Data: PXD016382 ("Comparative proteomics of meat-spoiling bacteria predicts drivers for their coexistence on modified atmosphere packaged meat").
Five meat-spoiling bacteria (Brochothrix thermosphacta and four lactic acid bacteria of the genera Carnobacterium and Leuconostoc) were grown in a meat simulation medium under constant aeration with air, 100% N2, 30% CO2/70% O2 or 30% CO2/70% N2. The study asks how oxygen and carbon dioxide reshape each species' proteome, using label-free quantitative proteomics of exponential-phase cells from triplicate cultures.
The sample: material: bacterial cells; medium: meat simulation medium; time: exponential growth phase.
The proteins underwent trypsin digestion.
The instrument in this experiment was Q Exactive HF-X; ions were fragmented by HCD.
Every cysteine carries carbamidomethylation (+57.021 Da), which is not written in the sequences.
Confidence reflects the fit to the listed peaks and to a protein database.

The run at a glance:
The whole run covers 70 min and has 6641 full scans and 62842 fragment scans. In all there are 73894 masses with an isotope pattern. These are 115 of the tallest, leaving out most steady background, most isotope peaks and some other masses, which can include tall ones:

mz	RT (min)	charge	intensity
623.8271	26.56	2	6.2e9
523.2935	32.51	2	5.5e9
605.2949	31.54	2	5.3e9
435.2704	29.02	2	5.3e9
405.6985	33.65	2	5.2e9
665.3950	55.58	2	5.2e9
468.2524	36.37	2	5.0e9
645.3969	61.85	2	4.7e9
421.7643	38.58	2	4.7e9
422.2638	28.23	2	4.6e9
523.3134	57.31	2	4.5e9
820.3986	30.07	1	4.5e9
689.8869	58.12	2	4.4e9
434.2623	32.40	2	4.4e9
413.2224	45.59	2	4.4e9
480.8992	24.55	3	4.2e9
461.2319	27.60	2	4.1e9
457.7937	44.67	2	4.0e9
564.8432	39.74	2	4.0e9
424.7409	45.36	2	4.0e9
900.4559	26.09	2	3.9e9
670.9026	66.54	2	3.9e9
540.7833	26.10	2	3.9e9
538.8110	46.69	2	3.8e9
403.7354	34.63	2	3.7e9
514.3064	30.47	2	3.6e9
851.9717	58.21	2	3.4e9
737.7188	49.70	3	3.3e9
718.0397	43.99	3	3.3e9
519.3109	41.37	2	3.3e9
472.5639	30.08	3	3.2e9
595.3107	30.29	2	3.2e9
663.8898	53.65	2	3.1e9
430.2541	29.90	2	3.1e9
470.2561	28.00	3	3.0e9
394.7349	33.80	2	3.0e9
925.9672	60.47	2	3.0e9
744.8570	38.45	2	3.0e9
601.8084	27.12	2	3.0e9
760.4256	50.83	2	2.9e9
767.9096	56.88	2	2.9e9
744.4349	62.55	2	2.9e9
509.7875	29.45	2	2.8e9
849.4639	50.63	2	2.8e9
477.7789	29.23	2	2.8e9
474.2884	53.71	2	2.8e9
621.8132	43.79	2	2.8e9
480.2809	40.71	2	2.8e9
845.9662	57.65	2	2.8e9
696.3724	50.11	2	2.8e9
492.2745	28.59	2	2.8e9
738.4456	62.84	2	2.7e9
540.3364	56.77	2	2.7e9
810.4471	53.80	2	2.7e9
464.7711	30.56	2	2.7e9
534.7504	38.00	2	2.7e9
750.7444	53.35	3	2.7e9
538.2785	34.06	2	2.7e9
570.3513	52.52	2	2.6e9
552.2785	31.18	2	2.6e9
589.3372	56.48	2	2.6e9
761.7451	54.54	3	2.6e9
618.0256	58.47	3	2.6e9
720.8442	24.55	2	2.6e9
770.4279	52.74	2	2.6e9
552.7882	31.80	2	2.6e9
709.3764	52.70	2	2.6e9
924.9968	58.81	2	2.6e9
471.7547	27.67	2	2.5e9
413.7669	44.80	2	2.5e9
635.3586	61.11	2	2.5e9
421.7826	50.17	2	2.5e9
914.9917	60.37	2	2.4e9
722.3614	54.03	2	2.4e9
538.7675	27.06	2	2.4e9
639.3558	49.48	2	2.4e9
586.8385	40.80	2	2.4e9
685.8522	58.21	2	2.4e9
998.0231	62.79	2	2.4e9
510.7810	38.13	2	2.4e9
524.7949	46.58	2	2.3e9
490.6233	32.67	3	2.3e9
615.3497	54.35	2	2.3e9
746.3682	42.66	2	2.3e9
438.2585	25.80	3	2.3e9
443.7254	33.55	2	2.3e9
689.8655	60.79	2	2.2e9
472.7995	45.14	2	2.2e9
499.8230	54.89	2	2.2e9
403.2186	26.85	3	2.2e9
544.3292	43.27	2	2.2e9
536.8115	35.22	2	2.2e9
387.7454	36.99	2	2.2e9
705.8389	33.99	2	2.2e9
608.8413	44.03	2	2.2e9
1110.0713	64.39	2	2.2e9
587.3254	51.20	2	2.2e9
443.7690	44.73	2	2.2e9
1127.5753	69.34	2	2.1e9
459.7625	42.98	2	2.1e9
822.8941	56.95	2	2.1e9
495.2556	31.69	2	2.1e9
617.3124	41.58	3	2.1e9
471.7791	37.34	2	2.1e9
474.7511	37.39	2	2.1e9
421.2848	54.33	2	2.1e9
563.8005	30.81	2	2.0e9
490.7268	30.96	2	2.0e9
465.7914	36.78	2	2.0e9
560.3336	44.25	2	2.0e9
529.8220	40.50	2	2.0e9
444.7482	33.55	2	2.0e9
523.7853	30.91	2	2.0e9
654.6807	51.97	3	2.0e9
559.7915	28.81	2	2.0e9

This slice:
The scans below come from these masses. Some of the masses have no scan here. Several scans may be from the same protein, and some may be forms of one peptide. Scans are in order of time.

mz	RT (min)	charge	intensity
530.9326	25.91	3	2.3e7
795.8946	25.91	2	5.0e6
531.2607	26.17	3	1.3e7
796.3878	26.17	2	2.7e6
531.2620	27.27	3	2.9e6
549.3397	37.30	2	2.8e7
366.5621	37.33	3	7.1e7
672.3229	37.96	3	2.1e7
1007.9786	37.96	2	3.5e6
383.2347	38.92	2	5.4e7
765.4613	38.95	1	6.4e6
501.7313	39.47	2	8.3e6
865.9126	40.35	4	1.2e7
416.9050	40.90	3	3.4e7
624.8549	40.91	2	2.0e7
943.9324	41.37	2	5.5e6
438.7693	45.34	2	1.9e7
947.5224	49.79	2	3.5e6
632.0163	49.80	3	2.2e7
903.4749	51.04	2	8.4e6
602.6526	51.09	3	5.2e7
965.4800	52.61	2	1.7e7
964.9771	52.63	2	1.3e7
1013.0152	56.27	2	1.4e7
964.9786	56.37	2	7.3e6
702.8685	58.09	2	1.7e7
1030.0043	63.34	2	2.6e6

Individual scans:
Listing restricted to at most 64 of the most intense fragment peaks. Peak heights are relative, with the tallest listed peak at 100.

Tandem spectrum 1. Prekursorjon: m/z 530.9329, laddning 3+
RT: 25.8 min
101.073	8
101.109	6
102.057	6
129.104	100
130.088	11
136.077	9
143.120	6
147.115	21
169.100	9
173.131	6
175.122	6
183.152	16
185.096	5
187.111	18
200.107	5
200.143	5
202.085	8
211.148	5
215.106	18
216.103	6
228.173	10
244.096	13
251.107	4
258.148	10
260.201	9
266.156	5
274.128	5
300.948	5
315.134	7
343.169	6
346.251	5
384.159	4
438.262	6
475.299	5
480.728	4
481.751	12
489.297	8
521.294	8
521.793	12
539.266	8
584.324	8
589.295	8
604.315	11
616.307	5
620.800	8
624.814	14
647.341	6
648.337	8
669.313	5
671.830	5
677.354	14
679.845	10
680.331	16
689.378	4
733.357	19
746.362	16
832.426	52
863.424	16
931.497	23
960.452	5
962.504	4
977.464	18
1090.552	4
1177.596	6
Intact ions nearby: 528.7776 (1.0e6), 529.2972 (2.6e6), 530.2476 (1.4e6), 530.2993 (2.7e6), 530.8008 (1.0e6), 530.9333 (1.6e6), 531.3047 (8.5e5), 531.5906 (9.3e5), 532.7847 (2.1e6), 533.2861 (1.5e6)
Plausible peptides: {"VDQASLNGESDEAKK": 0.99}
Protein: P-type Ca(2+) transporter (RAK27_13130, A0AAW9K151)
Matched peaks: 147.115 y1, 346.251 y3, 475.299 y4, 677.354 y6, 863.424 y8, 977.464 y9, 1090.552 y10, 1177.596 y11, 589.295 y11++, 624.814 y12++, 746.362 y14++, 215.106 b2, 343.169 b3, 129.104 y1-H2O, 130.088 y1-NH3, 960.452 y9-NH3, 480.728 y9-NH3++, 616.307 y12-NH3++, 679.845 y13-H2O++, 680.331 y13-NH3++, 187.111 a2, 315.134 int DQA, 101.073 imm Q, 101.109 imm K, 102.057 imm E

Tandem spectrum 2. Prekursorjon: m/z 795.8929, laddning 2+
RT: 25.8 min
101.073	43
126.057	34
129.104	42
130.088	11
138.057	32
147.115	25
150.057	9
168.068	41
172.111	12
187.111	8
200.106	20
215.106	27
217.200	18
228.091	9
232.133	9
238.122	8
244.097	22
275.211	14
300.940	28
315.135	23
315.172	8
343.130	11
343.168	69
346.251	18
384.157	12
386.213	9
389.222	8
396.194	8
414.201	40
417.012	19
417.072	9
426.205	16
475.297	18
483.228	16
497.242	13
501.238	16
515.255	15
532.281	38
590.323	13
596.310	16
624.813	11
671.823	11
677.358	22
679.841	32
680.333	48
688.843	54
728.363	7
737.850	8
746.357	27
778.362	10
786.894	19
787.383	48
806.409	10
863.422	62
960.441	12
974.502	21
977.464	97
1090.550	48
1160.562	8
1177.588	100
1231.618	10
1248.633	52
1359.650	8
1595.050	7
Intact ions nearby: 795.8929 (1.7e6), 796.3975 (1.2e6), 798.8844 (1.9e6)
Same neutral mass as scan 1, in a different charge state and at about the same time. Recurring here: scan 1's y4, y6, y8, y9, y10, y11, y12++ and y14++.
Plausible peptides: {"VDQASLNGESDEAKK": 0.99}
Protein: P-type Ca(2+) transporter (RAK27_13130, A0AAW9K151)
Matched peaks: 147.115 y1, 275.211 y2, 346.251 y3, 475.297 y4, 590.323 y5, 677.358 y6, 806.409 y7, 863.422 y8, 977.464 y9, 1090.550 y10, 1177.588 y11, 1248.633 y12, 624.813 y12++, 688.843 y13++, 746.357 y14++, 215.106 b2, 343.168 b3, 414.201 b4, 501.238 b5, 728.363 b7, 129.104 y1-H2O, 130.088 y1-NH3, 960.441 y9-NH3, 1160.562 y11-NH3, 1231.618 y12-NH3, 1359.650 y13-NH3, 679.841 y13-H2O++, 680.333 y13-NH3++, 737.850 y14-NH3++, 396.194 b4-H2O, 483.228 b5-H2O, 596.310 b6-H2O, 187.111 a2, 315.172 a3, 786.894 parent-H2O++, 787.383 parent-NH3++, 172.111 int QA-CO, 200.106 int QA, 244.097 int DQ, 315.135 int DQA, 101.073 imm Q

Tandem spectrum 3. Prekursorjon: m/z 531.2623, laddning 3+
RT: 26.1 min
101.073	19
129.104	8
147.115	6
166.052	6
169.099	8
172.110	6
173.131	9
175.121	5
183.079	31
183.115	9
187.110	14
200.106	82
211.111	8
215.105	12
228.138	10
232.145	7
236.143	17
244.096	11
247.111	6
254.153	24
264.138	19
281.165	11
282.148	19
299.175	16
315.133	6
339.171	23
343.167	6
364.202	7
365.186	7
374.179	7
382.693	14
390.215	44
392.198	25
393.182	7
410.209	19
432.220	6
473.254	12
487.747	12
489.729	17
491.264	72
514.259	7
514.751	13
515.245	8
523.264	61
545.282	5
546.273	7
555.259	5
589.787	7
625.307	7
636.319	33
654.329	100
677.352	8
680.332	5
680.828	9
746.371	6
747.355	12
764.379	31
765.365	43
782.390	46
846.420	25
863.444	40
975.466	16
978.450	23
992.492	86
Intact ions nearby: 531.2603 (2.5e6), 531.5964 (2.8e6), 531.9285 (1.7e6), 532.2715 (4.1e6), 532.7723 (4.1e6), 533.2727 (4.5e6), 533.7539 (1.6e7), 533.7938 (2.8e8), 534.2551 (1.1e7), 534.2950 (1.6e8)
Against scan 1, the neutral mass is about 0.99 Da heavier. Shared peaks include scan 1's b2, b3, y1 and y6. Shifted by that mass, divided by the ion's charge: scan 1's y9 to 978.450, y11++ to 589.787, y12++ to 625.307.
Plausible peptides: {"VDQASLN(deam)GESDEAKK": 0.85}
Protein: P-type Ca(2+) transporter (RAK27_13130, A0AAW9K151)
Matched peaks: 147.115 y1, 677.352 y6, 432.220 y8++, 978.450 y9, 489.729 y9++, 546.273 y10++, 589.787 y11++, 625.307 y12++, 215.105 b2, 343.167 b3, 129.104 y1-H2O, 680.332 y13-H2O++, 680.828 y13-NH3++, 187.110 a2, 101.073 imm Q

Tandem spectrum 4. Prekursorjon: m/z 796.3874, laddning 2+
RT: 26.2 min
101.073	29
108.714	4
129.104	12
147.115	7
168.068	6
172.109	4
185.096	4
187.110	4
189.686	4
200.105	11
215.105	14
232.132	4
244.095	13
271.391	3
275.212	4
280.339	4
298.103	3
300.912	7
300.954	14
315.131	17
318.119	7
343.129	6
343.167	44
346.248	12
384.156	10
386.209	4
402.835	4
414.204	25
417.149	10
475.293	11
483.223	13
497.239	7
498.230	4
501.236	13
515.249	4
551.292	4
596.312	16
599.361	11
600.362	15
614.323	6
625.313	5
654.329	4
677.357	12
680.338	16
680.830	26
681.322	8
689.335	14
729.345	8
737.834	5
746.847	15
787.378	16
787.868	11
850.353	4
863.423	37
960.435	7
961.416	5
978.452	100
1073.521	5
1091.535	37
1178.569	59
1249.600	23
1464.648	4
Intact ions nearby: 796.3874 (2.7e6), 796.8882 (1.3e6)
Same neutral mass as scan 3, at another charge and at about the same time. Recurring here: scan 3's b2, b3, y1, y6, y9 and y12++.
Plausible peptides: {"VDQASLN(deam)GESDEAKK": 0.99}
Protein: P-type Ca(2+) transporter (RAK27_13130, A0AAW9K151)
Matched peaks: 147.115 y1, 275.212 y2, 346.248 y3, 475.293 y4, 677.357 y6, 863.423 y8, 978.452 y9, 1091.535 y10, 1178.569 y11, 1249.600 y12, 625.313 y12++, 689.335 y13++, 746.847 y14++, 215.105 b2, 343.167 b3, 414.204 b4, 501.236 b5, 614.323 b6, 729.345 b7, 129.104 y1-H2O, 960.435 y9-H2O, 961.416 y9-NH3, 1073.521 y10-H2O, 680.338 y13-H2O++, 680.830 y13-NH3++, 483.223 b5-H2O, 596.312 b6-H2O, 187.110 a2, 386.209 a4, 787.378 parent-H2O++, 787.868 parent-NH3++, 172.109 int QA-CO, 200.105 int QA, 244.095 int DQ, 315.131 int DQA, 101.073 imm Q

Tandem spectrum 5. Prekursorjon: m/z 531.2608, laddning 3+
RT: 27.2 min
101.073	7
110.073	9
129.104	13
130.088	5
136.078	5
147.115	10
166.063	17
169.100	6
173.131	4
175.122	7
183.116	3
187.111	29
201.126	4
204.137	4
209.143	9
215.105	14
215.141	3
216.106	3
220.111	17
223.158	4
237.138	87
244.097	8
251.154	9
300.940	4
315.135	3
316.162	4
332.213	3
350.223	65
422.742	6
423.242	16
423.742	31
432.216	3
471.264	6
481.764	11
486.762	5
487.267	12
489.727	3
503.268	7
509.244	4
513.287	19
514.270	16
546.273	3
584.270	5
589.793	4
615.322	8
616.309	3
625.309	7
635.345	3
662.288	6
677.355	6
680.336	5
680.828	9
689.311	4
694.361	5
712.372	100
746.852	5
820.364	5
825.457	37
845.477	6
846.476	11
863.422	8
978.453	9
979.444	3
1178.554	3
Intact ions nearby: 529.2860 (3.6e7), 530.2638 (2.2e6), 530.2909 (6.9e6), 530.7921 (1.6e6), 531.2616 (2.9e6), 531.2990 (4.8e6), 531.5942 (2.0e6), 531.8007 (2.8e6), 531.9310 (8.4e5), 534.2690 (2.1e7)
The same neutral mass as scan 4, in a different charge state. The peaks in common include that scan's b2, y1, y6, y8, y9, y12++ and y14++.
Plausible peptides: {"VDQASLN(deam)GESDEAKK": 0.99}
Protein: P-type Ca(2+) transporter (RAK27_13130, A0AAW9K151)
Matched peaks: 147.115 y1, 677.355 y6, 863.422 y8, 432.216 y8++, 978.453 y9, 489.727 y9++, 546.273 y10++, 589.793 y11++, 625.309 y12++, 746.852 y14++, 215.105 b2, 129.104 y1-H2O, 130.088 y1-NH3, 680.336 y13-H2O++, 680.828 y13-NH3++, 187.111 a2, 101.073 imm Q, 216.106 b2 M+1

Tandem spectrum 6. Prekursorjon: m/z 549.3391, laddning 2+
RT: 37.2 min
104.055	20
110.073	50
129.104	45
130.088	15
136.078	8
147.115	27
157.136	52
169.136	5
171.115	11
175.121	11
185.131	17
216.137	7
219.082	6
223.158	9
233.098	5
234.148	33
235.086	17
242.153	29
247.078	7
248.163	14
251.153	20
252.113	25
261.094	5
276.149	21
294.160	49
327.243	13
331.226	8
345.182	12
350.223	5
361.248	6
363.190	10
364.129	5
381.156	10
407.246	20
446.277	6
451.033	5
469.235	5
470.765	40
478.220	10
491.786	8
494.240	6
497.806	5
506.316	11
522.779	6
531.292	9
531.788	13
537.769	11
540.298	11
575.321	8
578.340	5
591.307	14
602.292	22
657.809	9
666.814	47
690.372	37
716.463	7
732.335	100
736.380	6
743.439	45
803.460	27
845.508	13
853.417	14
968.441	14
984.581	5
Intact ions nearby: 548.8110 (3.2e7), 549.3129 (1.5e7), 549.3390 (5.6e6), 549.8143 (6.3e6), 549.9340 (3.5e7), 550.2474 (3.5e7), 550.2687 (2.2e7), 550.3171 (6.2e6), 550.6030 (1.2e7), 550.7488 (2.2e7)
Plausible peptides: {"LGAIPEELKK": 0.90}
Protein: P-type Ca(2+) transporter (RAK27_13130, A0AAW9K151)
Matched peaks: 147.115 y1, 743.439 y6, 984.581 y9, 171.115 b2, 242.153 b3, 129.104 y1-H2O, 130.088 y1-NH3
Likely interfering peptide: GVHLVIDESK, charge 2, m/z 548.81; its peaks: 234.148 y2, 294.160 b3, 363.190 y3, 407.246 b4, 478.220 y4, 506.316 b5, 591.307 y5, 690.372 y6, 803.460 y7

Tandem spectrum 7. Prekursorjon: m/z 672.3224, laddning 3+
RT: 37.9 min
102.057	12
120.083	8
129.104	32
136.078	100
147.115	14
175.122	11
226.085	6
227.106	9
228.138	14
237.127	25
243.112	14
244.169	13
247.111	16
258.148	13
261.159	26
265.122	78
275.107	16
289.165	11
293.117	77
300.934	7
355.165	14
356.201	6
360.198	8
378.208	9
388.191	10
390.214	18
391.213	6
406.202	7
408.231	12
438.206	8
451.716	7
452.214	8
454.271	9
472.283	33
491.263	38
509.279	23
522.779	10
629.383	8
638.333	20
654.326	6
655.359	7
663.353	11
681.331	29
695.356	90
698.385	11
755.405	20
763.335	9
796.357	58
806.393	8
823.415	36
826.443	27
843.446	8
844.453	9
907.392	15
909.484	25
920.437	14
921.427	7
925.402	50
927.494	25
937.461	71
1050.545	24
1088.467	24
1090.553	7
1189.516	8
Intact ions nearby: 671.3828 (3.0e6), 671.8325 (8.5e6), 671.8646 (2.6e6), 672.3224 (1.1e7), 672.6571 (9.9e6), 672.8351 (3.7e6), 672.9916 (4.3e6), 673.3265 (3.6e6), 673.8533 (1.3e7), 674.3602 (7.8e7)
Plausible peptides: {"KETLPEGATYEDGDTFNK": 0.99}
Protein: P-type Ca(2+) transporter (RAK27_13130, A0AAW9K151)
Matched peaks: 147.115 y1, 261.159 y2, 408.231 y3, 509.279 y4, 681.331 y6, 796.357 y7, 925.402 y8, 1088.467 y9, 1189.516 y10, 258.148 b2, 472.283 b4, 698.385 b6, 755.405 b7, 378.208 b7++, 826.443 b8, 927.494 b9, 1090.553 b10, 129.104 y1-H2O, 491.263 y4-H2O, 907.392 y8-H2O, 763.335 y14-H2O++, 454.271 b4-H2O, 909.484 b9-H2O, 227.106 int PE, 237.127 int TY-CO, 247.111 int TY-H2O, 265.122 int TY, 275.107 int YE-H2O, 293.117 int YE, 355.165 int PEGA, 102.057 imm E, 120.083 imm F, 136.078 imm Y

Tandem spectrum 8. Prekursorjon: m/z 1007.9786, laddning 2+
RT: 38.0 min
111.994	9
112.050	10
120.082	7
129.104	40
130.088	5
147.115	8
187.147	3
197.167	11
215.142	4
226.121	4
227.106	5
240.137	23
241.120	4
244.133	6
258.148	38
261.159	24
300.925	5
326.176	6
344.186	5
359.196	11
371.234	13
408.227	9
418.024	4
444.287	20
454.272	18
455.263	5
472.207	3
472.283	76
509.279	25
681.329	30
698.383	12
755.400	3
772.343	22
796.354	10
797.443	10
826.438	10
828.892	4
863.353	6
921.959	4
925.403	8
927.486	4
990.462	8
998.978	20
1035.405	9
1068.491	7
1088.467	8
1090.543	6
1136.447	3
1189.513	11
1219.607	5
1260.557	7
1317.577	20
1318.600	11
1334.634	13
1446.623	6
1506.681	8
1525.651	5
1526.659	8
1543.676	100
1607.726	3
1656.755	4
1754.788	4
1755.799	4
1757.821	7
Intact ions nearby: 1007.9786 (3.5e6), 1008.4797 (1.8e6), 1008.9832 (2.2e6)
Same neutral mass as scan 7, at another charge and at about the same time. Shared peaks include scan 7's y2, y3, y4, y6, y7, y8, y9 and y10.
Plausible peptides: {"KETLPEGATYEDGDTFNK": 0.99}
Protein: P-type Ca(2+) transporter (RAK27_13130, A0AAW9K151)
Matched peaks: 147.115 y1, 261.159 y2, 408.227 y3, 509.279 y4, 681.329 y6, 796.354 y7, 925.403 y8, 1088.467 y9, 1189.513 y10, 1260.557 y11, 1317.577 y12, 1446.623 y13, 1543.676 y14, 772.343 y14++, 1656.755 y15, 828.892 y15++, 1757.821 y16, 258.148 b2, 359.196 b3, 472.283 b4, 698.383 b6, 755.400 b7, 826.438 b8, 927.486 b9, 1090.543 b10, 1219.607 b11, 1334.634 b12, 1506.681 b14, 1607.726 b15, 1754.788 b16, 129.104 y1-H2O, 130.088 y1-NH3, 244.133 y2-NH3, 1525.651 y14-H2O, 1526.659 y14-NH3, 240.137 b2-H2O, 241.120 b2-NH3, 454.272 b4-H2O, 455.263 b4-NH3, 444.287 a4, 998.978 parent-H2O++, 187.147 int TL-CO, 215.142 int TL, 227.106 int PE, 326.176 int ETL-H2O, 344.186 int ETL, 120.082 imm F, 1755.799 b16 M+1

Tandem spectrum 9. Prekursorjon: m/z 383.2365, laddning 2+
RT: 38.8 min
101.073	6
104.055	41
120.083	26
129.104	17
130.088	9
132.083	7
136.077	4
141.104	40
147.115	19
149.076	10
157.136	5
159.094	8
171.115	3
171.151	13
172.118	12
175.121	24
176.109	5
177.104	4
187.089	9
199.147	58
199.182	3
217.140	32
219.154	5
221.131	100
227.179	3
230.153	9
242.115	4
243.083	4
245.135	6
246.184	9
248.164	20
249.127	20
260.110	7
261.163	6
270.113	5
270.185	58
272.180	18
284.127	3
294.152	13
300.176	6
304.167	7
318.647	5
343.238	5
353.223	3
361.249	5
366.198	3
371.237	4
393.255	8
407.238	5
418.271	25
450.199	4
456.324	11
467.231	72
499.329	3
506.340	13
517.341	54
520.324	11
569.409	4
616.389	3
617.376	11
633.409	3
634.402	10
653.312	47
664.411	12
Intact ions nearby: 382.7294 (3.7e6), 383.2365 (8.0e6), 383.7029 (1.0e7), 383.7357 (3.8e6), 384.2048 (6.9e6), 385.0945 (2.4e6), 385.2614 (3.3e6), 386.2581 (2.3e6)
Plausible peptides: {"TFVGLTK": 0.90}
Protein: P-type Ca(2+) transporter (RAK27_13130, A0AAW9K151)
Matched peaks: 147.115 y1, 248.164 y2, 361.249 y3, 418.271 y4, 517.341 y5, 664.411 y6, 249.127 b2, 129.104 y1-H2O, 130.088 y1-NH3, 230.153 y2-H2O, 343.238 y3-H2O, 499.329 y5-H2O, 221.131 a2, 270.185 int VGL, 371.237 int VGLT, 120.083 imm F

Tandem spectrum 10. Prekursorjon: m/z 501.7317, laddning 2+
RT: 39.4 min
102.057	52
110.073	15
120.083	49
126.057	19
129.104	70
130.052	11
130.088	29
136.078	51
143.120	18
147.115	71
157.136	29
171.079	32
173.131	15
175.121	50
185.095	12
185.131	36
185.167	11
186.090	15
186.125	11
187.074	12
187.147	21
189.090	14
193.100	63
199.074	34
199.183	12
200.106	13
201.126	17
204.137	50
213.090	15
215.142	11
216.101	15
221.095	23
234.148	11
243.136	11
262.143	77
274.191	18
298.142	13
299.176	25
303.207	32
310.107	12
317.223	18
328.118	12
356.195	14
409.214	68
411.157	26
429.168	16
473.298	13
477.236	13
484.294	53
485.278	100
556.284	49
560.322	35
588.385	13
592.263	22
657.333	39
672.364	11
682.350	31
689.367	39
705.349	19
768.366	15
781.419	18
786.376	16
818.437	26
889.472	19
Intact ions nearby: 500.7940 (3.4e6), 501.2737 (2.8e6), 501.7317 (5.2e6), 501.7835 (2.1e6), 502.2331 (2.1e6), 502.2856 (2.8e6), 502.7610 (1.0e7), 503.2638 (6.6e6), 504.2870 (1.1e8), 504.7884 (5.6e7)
Plausible peptides: {"ESETFFDK": 0.99}
Protein: P-type Ca(2+) transporter (RAK27_13130, A0AAW9K151)
Matched peaks: 147.115 y1, 262.143 y2, 409.214 y3, 556.284 y4, 657.333 y5, 786.376 y6, 129.104 y1-H2O, 130.088 y1-NH3, 768.366 y6-H2O, 199.074 b2-H2O, 328.118 b3-H2O, 429.168 b4-H2O, 102.057 a1, 189.090 a2, 120.083 imm F

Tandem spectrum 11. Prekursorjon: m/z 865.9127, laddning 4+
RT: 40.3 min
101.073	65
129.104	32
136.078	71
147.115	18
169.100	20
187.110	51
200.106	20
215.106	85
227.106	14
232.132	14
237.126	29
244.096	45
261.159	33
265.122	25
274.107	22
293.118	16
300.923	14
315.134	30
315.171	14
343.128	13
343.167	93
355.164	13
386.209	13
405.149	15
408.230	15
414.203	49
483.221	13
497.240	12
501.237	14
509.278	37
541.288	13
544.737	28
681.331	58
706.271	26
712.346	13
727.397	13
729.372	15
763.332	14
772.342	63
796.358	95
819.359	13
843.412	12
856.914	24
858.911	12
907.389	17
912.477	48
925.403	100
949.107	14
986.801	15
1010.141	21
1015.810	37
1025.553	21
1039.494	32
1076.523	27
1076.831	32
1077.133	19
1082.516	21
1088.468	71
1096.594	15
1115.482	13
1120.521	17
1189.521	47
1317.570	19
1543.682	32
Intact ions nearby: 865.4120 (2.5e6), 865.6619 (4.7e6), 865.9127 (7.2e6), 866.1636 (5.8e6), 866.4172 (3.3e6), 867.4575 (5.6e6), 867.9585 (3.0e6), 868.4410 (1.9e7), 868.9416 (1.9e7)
Plausible peptides: {"VDQASLNGESDEAKKETLPEGATYEDGDTFNK picked at isotope +2": 0.80, "VDQASLN(deam)GESDEAKKETLPEGATYEDGDTFNK picked at isotope +1": 0.15}
Either deamidation, or the instrument picked a heavier isotope.
Protein: P-type Ca(2+) transporter (RAK27_13130, A0AAW9K151)
Matched peaks under the best match: 147.115 y1, 261.159 y2, 408.230 y3, 509.278 y4, 681.331 y6, 796.358 y7, 925.403 y8, 1088.468 y9, 544.737 y9++, 1189.521 y10, 1317.570 y12, 1543.682 y14, 772.342 y14++, 949.107 y26+++, 986.801 y27+++, 1015.810 y28+++, 1039.494 y29+++, 1120.521 y31+++, 215.106 b2, 343.167 b3, 414.203 b4, 501.237 b5, 129.104 y1-H2O, 907.389 y8-H2O, 763.332 y14-H2O++, 483.221 b5-H2O, 187.110 a2, 315.171 a3, 386.209 a4, 200.106 int QA, 227.106 int PE, 237.126 int TY-CO, 244.096 int DQ, 265.122 int TY, 274.107 int GES, 293.118 int YE, 315.134 int DQA, 355.164 int PEGA, 101.073 imm Q, 136.078 imm Y

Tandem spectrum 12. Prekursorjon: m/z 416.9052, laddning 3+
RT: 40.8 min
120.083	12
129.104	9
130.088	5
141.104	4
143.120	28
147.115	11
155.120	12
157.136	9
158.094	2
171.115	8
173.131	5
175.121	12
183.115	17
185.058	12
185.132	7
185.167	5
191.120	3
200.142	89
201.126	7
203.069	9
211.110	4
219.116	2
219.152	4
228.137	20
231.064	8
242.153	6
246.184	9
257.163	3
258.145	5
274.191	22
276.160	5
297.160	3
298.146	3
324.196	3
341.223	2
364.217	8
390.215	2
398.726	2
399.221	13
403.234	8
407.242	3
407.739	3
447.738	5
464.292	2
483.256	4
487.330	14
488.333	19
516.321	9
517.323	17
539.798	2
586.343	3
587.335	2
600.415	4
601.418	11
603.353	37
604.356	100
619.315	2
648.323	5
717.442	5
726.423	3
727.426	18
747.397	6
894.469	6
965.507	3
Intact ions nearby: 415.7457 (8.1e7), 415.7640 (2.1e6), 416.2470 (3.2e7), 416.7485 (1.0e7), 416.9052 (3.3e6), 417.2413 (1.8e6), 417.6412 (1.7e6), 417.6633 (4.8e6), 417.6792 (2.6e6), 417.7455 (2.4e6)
Plausible peptides: {"AVLAFVEKDEK": 0.99}
Protein: P-type Ca(2+) transporter (RAK27_13130, A0AAW9K151)
Matched peaks: 147.115 y1, 276.160 y2, 648.323 y5, 747.397 y6, 894.469 y7, 447.738 y7++, 965.507 y8, 483.256 y8++, 539.798 y9++, 171.115 b2, 129.104 y1-H2O, 130.088 y1-NH3, 258.145 y2-H2O, 143.120 a2, 120.083 imm F

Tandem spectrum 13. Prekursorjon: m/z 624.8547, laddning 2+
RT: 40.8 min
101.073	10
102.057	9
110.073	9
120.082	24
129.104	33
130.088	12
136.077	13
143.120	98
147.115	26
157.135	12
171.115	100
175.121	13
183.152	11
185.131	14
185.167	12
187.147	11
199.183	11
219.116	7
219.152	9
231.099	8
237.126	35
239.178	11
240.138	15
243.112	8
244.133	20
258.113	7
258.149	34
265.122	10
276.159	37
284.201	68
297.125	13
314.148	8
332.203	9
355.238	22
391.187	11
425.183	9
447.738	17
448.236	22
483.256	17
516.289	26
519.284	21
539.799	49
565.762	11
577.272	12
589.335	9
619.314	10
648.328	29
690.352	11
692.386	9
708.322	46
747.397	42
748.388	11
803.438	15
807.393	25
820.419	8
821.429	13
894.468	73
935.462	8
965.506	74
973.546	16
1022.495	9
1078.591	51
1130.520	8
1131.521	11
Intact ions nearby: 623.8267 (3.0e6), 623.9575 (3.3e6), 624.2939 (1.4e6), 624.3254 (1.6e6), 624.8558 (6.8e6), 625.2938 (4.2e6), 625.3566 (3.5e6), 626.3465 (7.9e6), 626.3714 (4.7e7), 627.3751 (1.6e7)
Same neutral mass as scan 12, in a different charge state and at about the same time. The peaks in common include that scan's y2, y5, y6, y7, y7++, y8, y8++ and y9++.
Plausible peptides: {"AVLAFVEKDEK": 0.99}
Protein: P-type Ca(2+) transporter (RAK27_13130, A0AAW9K151)
Matched peaks: 147.115 y1, 276.159 y2, 391.187 y3, 519.284 y4, 648.328 y5, 747.397 y6, 894.468 y7, 447.738 y7++, 965.506 y8, 483.256 y8++, 1078.591 y9, 539.799 y9++, 589.335 y10++, 171.115 b2, 284.201 b3, 355.238 b4, 973.546 b9, 129.104 y1-H2O, 130.088 y1-NH3, 258.149 y2-H2O, 143.120 a2, 157.135 int LA-CO, 185.131 int LA, 219.116 int AF, 244.133 int KD, 332.203 int LAF, 102.057 imm E, 120.082 imm F

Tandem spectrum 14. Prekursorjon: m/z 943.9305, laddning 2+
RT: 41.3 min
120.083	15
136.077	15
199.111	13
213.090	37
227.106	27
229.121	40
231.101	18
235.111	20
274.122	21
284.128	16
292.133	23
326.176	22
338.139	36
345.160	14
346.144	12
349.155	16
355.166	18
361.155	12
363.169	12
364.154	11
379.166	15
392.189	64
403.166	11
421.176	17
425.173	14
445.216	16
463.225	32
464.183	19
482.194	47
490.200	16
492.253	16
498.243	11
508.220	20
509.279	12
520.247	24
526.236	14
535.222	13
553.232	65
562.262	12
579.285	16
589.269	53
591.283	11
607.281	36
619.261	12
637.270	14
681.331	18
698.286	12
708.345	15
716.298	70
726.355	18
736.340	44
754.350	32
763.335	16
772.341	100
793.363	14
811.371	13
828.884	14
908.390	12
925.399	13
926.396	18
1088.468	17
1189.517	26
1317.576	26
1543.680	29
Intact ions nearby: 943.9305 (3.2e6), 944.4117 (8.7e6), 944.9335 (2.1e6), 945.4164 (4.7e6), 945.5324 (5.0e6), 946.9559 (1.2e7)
Against scan 8, the neutral mass is about 128.10 Da lighter. Shared peaks include scan 8's y6, y8, y9, y10, y12, y14, y14++ and y15++. Moved by the same mass: that scan's b3 to 231.101 (b2 here).
Plausible peptides: {"ETLPEGATYEDGDTFNK": 0.99}
Protein: P-type Ca(2+) transporter (RAK27_13130, A0AAW9K151)
Matched peaks: 509.279 y4, 681.331 y6, 925.399 y8, 1088.468 y9, 1189.517 y10, 1317.576 y12, 1543.680 y14, 772.341 y14++, 828.884 y15++, 231.101 b2, 492.253 y4-NH3, 607.281 y5-NH3, 763.335 y14-H2O++, 213.090 b2-H2O, 326.176 b3-H2O, 284.128 int PEG, 345.160 int TFN-H2O, 346.144 int DTF-H2O, 355.166 int PEGA, 363.169 int TFN, 364.154 int DTF, 421.176 int GDTF, 120.083 imm F, 136.077 imm Y

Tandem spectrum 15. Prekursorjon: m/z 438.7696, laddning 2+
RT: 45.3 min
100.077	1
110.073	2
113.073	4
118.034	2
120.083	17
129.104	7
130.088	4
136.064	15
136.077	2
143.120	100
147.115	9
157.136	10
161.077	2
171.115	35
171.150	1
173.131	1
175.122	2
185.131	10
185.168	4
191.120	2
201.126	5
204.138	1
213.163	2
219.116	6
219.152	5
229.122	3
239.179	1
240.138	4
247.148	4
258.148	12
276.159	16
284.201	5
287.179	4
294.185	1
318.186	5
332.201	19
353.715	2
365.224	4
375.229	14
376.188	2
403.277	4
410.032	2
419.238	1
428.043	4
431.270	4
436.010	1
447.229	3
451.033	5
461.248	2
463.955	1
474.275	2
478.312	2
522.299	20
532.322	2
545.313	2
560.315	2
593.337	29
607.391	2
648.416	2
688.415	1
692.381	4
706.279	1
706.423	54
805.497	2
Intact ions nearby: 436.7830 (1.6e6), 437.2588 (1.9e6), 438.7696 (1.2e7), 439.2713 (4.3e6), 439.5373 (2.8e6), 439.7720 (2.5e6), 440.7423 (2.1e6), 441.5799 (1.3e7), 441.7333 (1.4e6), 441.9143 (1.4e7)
Against scan 12, this peptide measures about 372.17 Da lighter. The peaks in common include scan 12's b2, y1 and y2. Moved by the same mass, divided by the ion's charge: scan 12's y6 to 375.229 (y3 here), y7 to 522.299 (y4 here), y8 to 593.337 (y5 here), y9++ to 353.715 (y6++ here).
Plausible peptides: {"AVLAFVEK": 0.99}
Protein: P-type Ca(2+) transporter (RAK27_13130, A0AAW9K151)
Matched peaks: 147.115 y1, 276.159 y2, 375.229 y3, 522.299 y4, 593.337 y5, 706.423 y6, 353.715 y6++, 805.497 y7, 171.115 b2, 284.201 b3, 129.104 y1-H2O, 130.088 y1-NH3, 258.148 y2-H2O, 688.415 y6-H2O, 143.120 a2, 157.136 int LA-CO, 185.131 int LA, 185.168 int VL-CO, 191.120 int AF-CO, 201.126 int VE-CO, 213.163 int VL, 219.116 int AF, 219.152 int FV-CO, 229.122 int VE, 247.148 int FV, 318.186 int AFV, 332.201 int LAF, 431.270 int VLAF, 447.229 int AFVE, 120.083 imm F

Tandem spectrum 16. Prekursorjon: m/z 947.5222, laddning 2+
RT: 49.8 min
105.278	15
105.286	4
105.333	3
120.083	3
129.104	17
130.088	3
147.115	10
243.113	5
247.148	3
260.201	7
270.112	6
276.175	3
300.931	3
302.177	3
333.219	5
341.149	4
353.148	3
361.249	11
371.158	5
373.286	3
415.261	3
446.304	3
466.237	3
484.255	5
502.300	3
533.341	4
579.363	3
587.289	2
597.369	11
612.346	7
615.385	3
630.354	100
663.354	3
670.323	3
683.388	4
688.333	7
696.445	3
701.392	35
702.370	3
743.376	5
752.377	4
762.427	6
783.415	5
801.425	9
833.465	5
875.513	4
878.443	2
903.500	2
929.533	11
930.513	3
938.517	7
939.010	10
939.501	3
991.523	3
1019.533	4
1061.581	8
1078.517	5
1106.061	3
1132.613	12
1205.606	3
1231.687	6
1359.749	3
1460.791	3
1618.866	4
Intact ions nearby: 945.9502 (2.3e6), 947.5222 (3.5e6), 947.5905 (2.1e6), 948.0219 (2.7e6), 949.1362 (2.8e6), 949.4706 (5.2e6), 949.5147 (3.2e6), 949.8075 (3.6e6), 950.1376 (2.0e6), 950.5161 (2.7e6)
Plausible peptides: {"KFSATQVAGEWNTTLIK": 0.99}
Protein: P-type Ca(2+) transporter (RAK27_13130, A0AAW9K151)
Matched peaks: 147.115 y1, 260.201 y2, 373.286 y3, 875.513 y7, 1061.581 y9, 1132.613 y10, 1231.687 y11, 1359.749 y12, 1460.791 y13, 1618.866 y15, 276.175 b2, 663.354 b6, 762.427 b7, 833.465 b8, 1019.533 b10, 1205.606 b11, 129.104 y1-H2O, 130.088 y1-NH3, 801.425 y15-NH3++, 752.377 b14-H2O++, 938.517 parent-H2O++, 939.010 parent-NH3++, 120.083 imm F

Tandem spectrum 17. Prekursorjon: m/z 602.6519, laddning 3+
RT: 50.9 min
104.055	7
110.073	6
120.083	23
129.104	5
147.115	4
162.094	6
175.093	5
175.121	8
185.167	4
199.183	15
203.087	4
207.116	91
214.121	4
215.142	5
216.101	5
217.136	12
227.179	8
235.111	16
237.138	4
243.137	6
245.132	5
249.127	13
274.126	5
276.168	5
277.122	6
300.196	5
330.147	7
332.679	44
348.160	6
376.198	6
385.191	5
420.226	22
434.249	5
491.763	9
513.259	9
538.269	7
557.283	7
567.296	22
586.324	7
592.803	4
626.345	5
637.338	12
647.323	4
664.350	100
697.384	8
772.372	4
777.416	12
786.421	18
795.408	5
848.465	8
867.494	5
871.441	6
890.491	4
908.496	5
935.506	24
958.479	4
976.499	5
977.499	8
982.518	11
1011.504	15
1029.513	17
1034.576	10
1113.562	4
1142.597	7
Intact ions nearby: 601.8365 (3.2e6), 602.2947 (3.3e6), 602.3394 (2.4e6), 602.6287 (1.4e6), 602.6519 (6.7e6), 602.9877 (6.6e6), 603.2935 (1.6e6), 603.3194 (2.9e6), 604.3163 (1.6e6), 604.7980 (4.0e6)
Plausible peptides: {"SFGTLEHVSAIPFSSAR": 0.99}
Protein: P-type Ca(2+) transporter (RAK27_13130, A0AAW9K151)
Matched peaks: 175.121 y1, 420.226 y4, 567.296 y5, 664.350 y6, 332.679 y6++, 848.465 y8, 935.506 y9, 1034.576 y10, 586.324 y11++, 786.421 y15++, 235.111 b2, 772.372 b7, 871.441 b8, 958.479 b9, 1029.513 b10, 1142.597 b11, 647.323 y6-NH3, 777.416 y15-H2O++, 274.126 b3-H2O, 1011.504 b10-H2O, 207.116 a2, 215.142 int TL, 217.136 int PF-CO, 237.138 int HV, 243.137 int LE, 245.132 int PF, 110.073 imm H, 120.083 imm F

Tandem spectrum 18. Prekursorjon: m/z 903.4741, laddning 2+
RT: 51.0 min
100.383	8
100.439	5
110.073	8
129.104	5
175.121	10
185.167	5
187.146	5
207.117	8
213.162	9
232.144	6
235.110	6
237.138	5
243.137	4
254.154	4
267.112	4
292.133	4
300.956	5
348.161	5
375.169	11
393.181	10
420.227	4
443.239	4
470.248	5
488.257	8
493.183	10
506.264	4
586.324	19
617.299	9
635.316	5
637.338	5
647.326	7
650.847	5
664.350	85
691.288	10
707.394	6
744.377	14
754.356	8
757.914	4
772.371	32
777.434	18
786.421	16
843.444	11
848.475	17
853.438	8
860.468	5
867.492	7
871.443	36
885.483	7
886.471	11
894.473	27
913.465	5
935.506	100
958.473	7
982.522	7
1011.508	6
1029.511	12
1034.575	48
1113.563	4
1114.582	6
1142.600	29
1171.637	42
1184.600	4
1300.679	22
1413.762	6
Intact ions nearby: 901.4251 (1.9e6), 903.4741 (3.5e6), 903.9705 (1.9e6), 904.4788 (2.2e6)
Same neutral mass as scan 17, at another charge and at about the same time. Shared peaks include that scan's y1, y4, y6, y8, y9, y10, y11++ and y15++.
Plausible peptides: {"SFGTLEHVSAIPFSSAR": 0.99}
Protein: P-type Ca(2+) transporter (RAK27_13130, A0AAW9K151)
Matched peaks: 175.121 y1, 420.227 y4, 664.350 y6, 777.434 y7, 848.475 y8, 935.506 y9, 1034.575 y10, 1171.637 y11, 586.324 y11++, 1300.679 y12, 650.847 y12++, 1413.762 y13, 707.394 y13++, 757.914 y14++, 786.421 y15++, 235.110 b2, 292.133 b3, 393.181 b4, 506.264 b5, 635.316 b6, 772.371 b7, 871.443 b8, 958.473 b9, 1029.511 b10, 1142.600 b11, 647.326 y6-NH3, 375.169 b4-H2O, 488.257 b5-H2O, 617.299 b6-H2O, 754.356 b7-H2O, 853.438 b8-H2O, 1011.508 b10-H2O, 207.117 a2, 744.377 a7, 843.444 a8, 894.473 parent-H2O++, 237.138 int HV, 243.137 int LE, 267.112 int EH, 110.073 imm H

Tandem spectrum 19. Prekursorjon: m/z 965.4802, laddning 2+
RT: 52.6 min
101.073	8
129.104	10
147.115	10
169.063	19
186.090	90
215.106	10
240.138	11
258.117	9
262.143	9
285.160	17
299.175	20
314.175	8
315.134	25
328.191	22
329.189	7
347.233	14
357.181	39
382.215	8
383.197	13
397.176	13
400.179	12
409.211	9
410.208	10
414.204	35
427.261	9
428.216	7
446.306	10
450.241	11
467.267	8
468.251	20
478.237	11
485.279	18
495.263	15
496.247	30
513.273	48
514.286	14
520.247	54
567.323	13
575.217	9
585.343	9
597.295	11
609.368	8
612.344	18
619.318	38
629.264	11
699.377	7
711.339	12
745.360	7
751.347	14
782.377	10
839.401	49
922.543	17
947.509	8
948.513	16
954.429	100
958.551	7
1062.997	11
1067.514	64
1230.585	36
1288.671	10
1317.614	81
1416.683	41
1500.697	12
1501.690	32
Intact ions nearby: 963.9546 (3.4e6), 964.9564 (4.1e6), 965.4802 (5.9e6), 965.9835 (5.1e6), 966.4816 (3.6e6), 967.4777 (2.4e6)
Plausible peptides: {"GQLDVVSYIN(deam)GANTSFDK picked at isotope +1": 0.90}
Protein: P-type Ca(2+) transporter (RAK27_13130, A0AAW9K151)
Matched peaks: 147.115 y1, 262.143 y2, 409.211 y3, 496.247 y4, 597.295 y5, 711.339 y6, 782.377 y7, 839.401 y8, 954.429 y9, 1067.514 y10, 1230.585 y11, 1317.614 y12, 1416.683 y13, 186.090 b2, 299.175 b3, 414.204 b4, 513.273 b5, 612.344 b6, 699.377 b7, 129.104 y1-H2O, 478.237 y4-H2O, 169.063 b2-NH3, 397.176 b4-NH3, 495.263 b5-H2O, 485.279 a5, 215.106 int DV, 314.175 int DVV, 328.191 int LDV, 357.181 int QLD, 427.261 int LDVV, 101.073 imm Q

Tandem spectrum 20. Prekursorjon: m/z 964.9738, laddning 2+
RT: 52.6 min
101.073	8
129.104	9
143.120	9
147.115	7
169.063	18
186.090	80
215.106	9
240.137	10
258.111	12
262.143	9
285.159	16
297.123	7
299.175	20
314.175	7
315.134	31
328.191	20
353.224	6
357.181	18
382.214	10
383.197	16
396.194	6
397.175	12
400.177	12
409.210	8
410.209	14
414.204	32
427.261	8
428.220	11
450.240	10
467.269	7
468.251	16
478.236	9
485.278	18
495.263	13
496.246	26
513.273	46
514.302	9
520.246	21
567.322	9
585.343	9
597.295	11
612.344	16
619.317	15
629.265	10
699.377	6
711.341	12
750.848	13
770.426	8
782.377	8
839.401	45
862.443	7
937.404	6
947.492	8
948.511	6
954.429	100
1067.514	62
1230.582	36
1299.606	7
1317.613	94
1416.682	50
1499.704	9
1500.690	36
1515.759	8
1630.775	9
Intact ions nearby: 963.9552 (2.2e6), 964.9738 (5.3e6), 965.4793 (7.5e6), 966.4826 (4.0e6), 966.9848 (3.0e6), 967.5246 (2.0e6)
Plausible peptides: {"GQLDVVSYIN(deam)GANTSFDK": 0.99}
Protein: P-type Ca(2+) transporter (RAK27_13130, A0AAW9K151)
Matched peaks: 147.115 y1, 262.143 y2, 409.210 y3, 496.246 y4, 597.295 y5, 711.341 y6, 782.377 y7, 839.401 y8, 954.429 y9, 1067.514 y10, 1230.582 y11, 1317.613 y12, 1416.682 y13, 1515.759 y14, 1630.775 y15, 186.090 b2, 299.175 b3, 414.204 b4, 513.273 b5, 612.344 b6, 699.377 b7, 862.443 b8, 129.104 y1-H2O, 478.236 y4-H2O, 937.404 y9-NH3, 1299.606 y12-H2O, 169.063 b2-NH3, 396.194 b4-H2O, 397.175 b4-NH3, 495.263 b5-H2O, 485.278 a5, 215.106 int DV, 314.175 int DVV, 328.191 int LDV, 357.181 int QLD, 427.261 int LDVV, 101.073 imm Q

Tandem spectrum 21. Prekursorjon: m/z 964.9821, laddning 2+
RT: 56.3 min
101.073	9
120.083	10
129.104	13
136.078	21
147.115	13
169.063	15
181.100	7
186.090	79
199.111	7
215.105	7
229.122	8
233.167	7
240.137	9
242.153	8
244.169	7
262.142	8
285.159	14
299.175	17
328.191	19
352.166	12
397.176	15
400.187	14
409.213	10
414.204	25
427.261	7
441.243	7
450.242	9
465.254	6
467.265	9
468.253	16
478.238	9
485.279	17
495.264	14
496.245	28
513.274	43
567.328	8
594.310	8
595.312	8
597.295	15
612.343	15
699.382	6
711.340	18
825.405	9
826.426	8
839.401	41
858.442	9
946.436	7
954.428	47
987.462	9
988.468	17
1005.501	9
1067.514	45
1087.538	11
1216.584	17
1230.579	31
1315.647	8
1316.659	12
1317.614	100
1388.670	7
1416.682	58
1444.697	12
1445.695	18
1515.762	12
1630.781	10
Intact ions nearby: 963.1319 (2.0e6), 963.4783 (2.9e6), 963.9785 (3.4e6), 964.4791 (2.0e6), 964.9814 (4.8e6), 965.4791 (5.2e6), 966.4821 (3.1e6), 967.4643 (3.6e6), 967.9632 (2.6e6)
Same precursor as scan 20, but 4 min later. The peaks in common include scan 20's y8, y9, y10, y11, y12, y13, y14 and y15.
Plausible peptides: {"GQLDVVSYIN(deam)GANTSFDK": 0.99}
Protein: P-type Ca(2+) transporter (RAK27_13130, A0AAW9K151)
Matched peaks: 147.115 y1, 262.142 y2, 409.213 y3, 496.245 y4, 597.295 y5, 711.340 y6, 839.401 y8, 954.428 y9, 1067.514 y10, 1230.579 y11, 1317.614 y12, 1416.682 y13, 1515.762 y14, 1630.781 y15, 186.090 b2, 299.175 b3, 414.204 b4, 513.274 b5, 612.343 b6, 699.382 b7, 129.104 y1-H2O, 478.238 y4-H2O, 169.063 b2-NH3, 397.176 b4-NH3, 495.264 b5-H2O, 595.312 b6-NH3, 485.279 a5, 215.105 int DV, 229.122 int LD, 242.153 int QL, 328.191 int LDV, 427.261 int LDVV, 101.073 imm Q, 120.083 imm F, 136.078 imm Y

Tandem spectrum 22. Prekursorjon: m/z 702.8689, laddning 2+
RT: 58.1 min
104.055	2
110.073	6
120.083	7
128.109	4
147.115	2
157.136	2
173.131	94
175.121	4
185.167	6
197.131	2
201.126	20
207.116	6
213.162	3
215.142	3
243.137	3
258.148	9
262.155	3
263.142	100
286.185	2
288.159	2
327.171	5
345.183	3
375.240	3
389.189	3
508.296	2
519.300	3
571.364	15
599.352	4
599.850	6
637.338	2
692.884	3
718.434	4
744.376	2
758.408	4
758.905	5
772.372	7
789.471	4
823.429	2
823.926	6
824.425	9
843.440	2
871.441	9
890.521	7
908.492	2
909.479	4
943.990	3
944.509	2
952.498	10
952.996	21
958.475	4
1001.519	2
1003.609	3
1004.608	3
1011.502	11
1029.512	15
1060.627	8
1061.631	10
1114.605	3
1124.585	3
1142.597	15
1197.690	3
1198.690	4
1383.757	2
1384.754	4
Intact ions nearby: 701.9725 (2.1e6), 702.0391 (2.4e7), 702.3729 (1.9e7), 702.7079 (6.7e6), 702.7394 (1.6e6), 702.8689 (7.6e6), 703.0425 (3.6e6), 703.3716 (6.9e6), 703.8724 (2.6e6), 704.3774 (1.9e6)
Compared with scan 18, the neutral mass is about 401.21 Da lighter. Recurring here: scan 18's b7, b8, b9, b10 and b11. Shifted by that mass: that scan's y6 to 263.142 (y2 here).
Plausible peptides: {"SFGTLEHVSAIPF": 0.70}
Protein: P-type Ca(2+) transporter (RAK27_13130, A0AAW9K151), if the peptide is right
Matched peaks: 263.142 y2, 772.372 b7, 871.441 b8, 958.475 b9, 1029.512 b10, 1142.597 b11, 1011.502 b10-H2O, 1124.585 b11-H2O, 207.116 a2, 744.376 a7, 843.440 a8, 1001.519 a10, 1114.605 a11, 258.148 int VSA, 110.073 imm H, 120.083 imm F

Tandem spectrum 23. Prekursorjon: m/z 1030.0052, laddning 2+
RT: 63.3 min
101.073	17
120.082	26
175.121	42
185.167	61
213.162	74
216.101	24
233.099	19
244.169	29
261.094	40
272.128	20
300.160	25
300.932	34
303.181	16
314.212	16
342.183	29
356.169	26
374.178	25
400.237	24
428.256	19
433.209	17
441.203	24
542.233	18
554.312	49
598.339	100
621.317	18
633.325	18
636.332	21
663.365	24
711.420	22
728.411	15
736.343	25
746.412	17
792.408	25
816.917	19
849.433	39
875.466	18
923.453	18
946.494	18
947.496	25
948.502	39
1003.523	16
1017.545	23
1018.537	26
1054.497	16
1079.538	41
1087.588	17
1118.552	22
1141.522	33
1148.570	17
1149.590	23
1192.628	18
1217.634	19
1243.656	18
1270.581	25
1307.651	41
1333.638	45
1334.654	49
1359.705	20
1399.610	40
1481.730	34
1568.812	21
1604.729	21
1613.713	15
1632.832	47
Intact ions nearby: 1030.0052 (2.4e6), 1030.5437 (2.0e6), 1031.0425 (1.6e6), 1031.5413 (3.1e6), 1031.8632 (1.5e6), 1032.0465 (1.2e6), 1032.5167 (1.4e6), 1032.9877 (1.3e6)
Plausible peptides: {"VGDASFFGQMAAELTVEER picked at isotope +2": 0.85}
Protein: P-type Ca(2+) transporter (RAK27_13130, A0AAW9K151)
Matched peaks: 175.121 y1, 433.209 y3, 633.325 y5, 746.412 y6, 875.466 y7, 946.494 y8, 1017.545 y9, 1148.570 y10, 1333.638 y12, 272.128 b3, 728.411 y6-H2O, 101.073 imm Q, 120.082 imm F, 947.496 y8 M+1, 948.502 y8 M+2

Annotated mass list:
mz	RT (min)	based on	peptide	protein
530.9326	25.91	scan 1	VDQASLNGESDEAKK	P-type Ca(2+) transporter (A0AAW9K151)
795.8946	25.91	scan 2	VDQASLNGESDEAKK	P-type Ca(2+) transporter (A0AAW9K151)
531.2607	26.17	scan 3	VDQASLN(deam)GESDEAKK	P-type Ca(2+) transporter (A0AAW9K151)
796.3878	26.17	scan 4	VDQASLN(deam)GESDEAKK	P-type Ca(2+) transporter (A0AAW9K151)
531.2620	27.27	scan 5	VDQASLN(deam)GESDEAKK	P-type Ca(2+) transporter (A0AAW9K151)
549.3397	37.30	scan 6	LGAIPEELKK	P-type Ca(2+) transporter (A0AAW9K151)
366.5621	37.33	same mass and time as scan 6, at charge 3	LGAIPEELKK	P-type Ca(2+) transporter (A0AAW9K151)
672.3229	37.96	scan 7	KETLPEGATYEDGDTFNK	P-type Ca(2+) transporter (A0AAW9K151)
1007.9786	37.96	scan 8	KETLPEGATYEDGDTFNK	P-type Ca(2+) transporter (A0AAW9K151)
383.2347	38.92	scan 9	TFVGLTK	P-type Ca(2+) transporter (A0AAW9K151)
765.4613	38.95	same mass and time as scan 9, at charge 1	TFVGLTK	P-type Ca(2+) transporter (A0AAW9K151)
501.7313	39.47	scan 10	ESETFFDK	P-type Ca(2+) transporter (A0AAW9K151)
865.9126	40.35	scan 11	VDQASLNGESDEAKKETLPEGATYEDGDTFNK picked at isotope +2 (uncertain)	P-type Ca(2+) transporter (A0AAW9K151)
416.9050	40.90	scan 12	AVLAFVEKDEK	P-type Ca(2+) transporter (A0AAW9K151)
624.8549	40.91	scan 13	AVLAFVEKDEK	P-type Ca(2+) transporter (A0AAW9K151)
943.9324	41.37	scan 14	ETLPEGATYEDGDTFNK	P-type Ca(2+) transporter (A0AAW9K151)
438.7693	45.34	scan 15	AVLAFVEK	P-type Ca(2+) transporter (A0AAW9K151)
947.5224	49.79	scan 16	KFSATQVAGEWNTTLIK	P-type Ca(2+) transporter (A0AAW9K151)
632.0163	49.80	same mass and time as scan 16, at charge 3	KFSATQVAGEWNTTLIK	P-type Ca(2+) transporter (A0AAW9K151)
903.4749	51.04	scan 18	SFGTLEHVSAIPFSSAR	P-type Ca(2+) transporter (A0AAW9K151)
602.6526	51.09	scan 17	SFGTLEHVSAIPFSSAR	P-type Ca(2+) transporter (A0AAW9K151)
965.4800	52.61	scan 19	GQLDVVSYIN(deam)GANTSFDK picked at isotope +1	P-type Ca(2+) transporter (A0AAW9K151)
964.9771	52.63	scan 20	GQLDVVSYIN(deam)GANTSFDK	P-type Ca(2+) transporter (A0AAW9K151)
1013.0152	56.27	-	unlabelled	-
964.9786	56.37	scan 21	GQLDVVSYIN(deam)GANTSFDK	P-type Ca(2+) transporter (A0AAW9K151)
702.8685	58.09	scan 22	SFGTLEHVSAIPF (uncertain)	P-type Ca(2+) transporter (A0AAW9K151), if the peptide is right
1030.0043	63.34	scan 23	VGDASFFGQMAAELTVEER picked at isotope +2	P-type Ca(2+) transporter (A0AAW9K151)

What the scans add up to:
- Scans 1, 2, 3, 4, 5, 6, 7, 8, 9, 10, 11, 12, 13, 14, 15, 16, 17, 18, 19, 20, 21 and 23: 13 peptides of P-type Ca(2+) transporter (RAK27_13130, A0AAW9K151). These scans cover residues 4-10, 29-36, 150-181, 202-220, 347-374 and 407-451 of its 880 residues. Scan 22 may belong here too.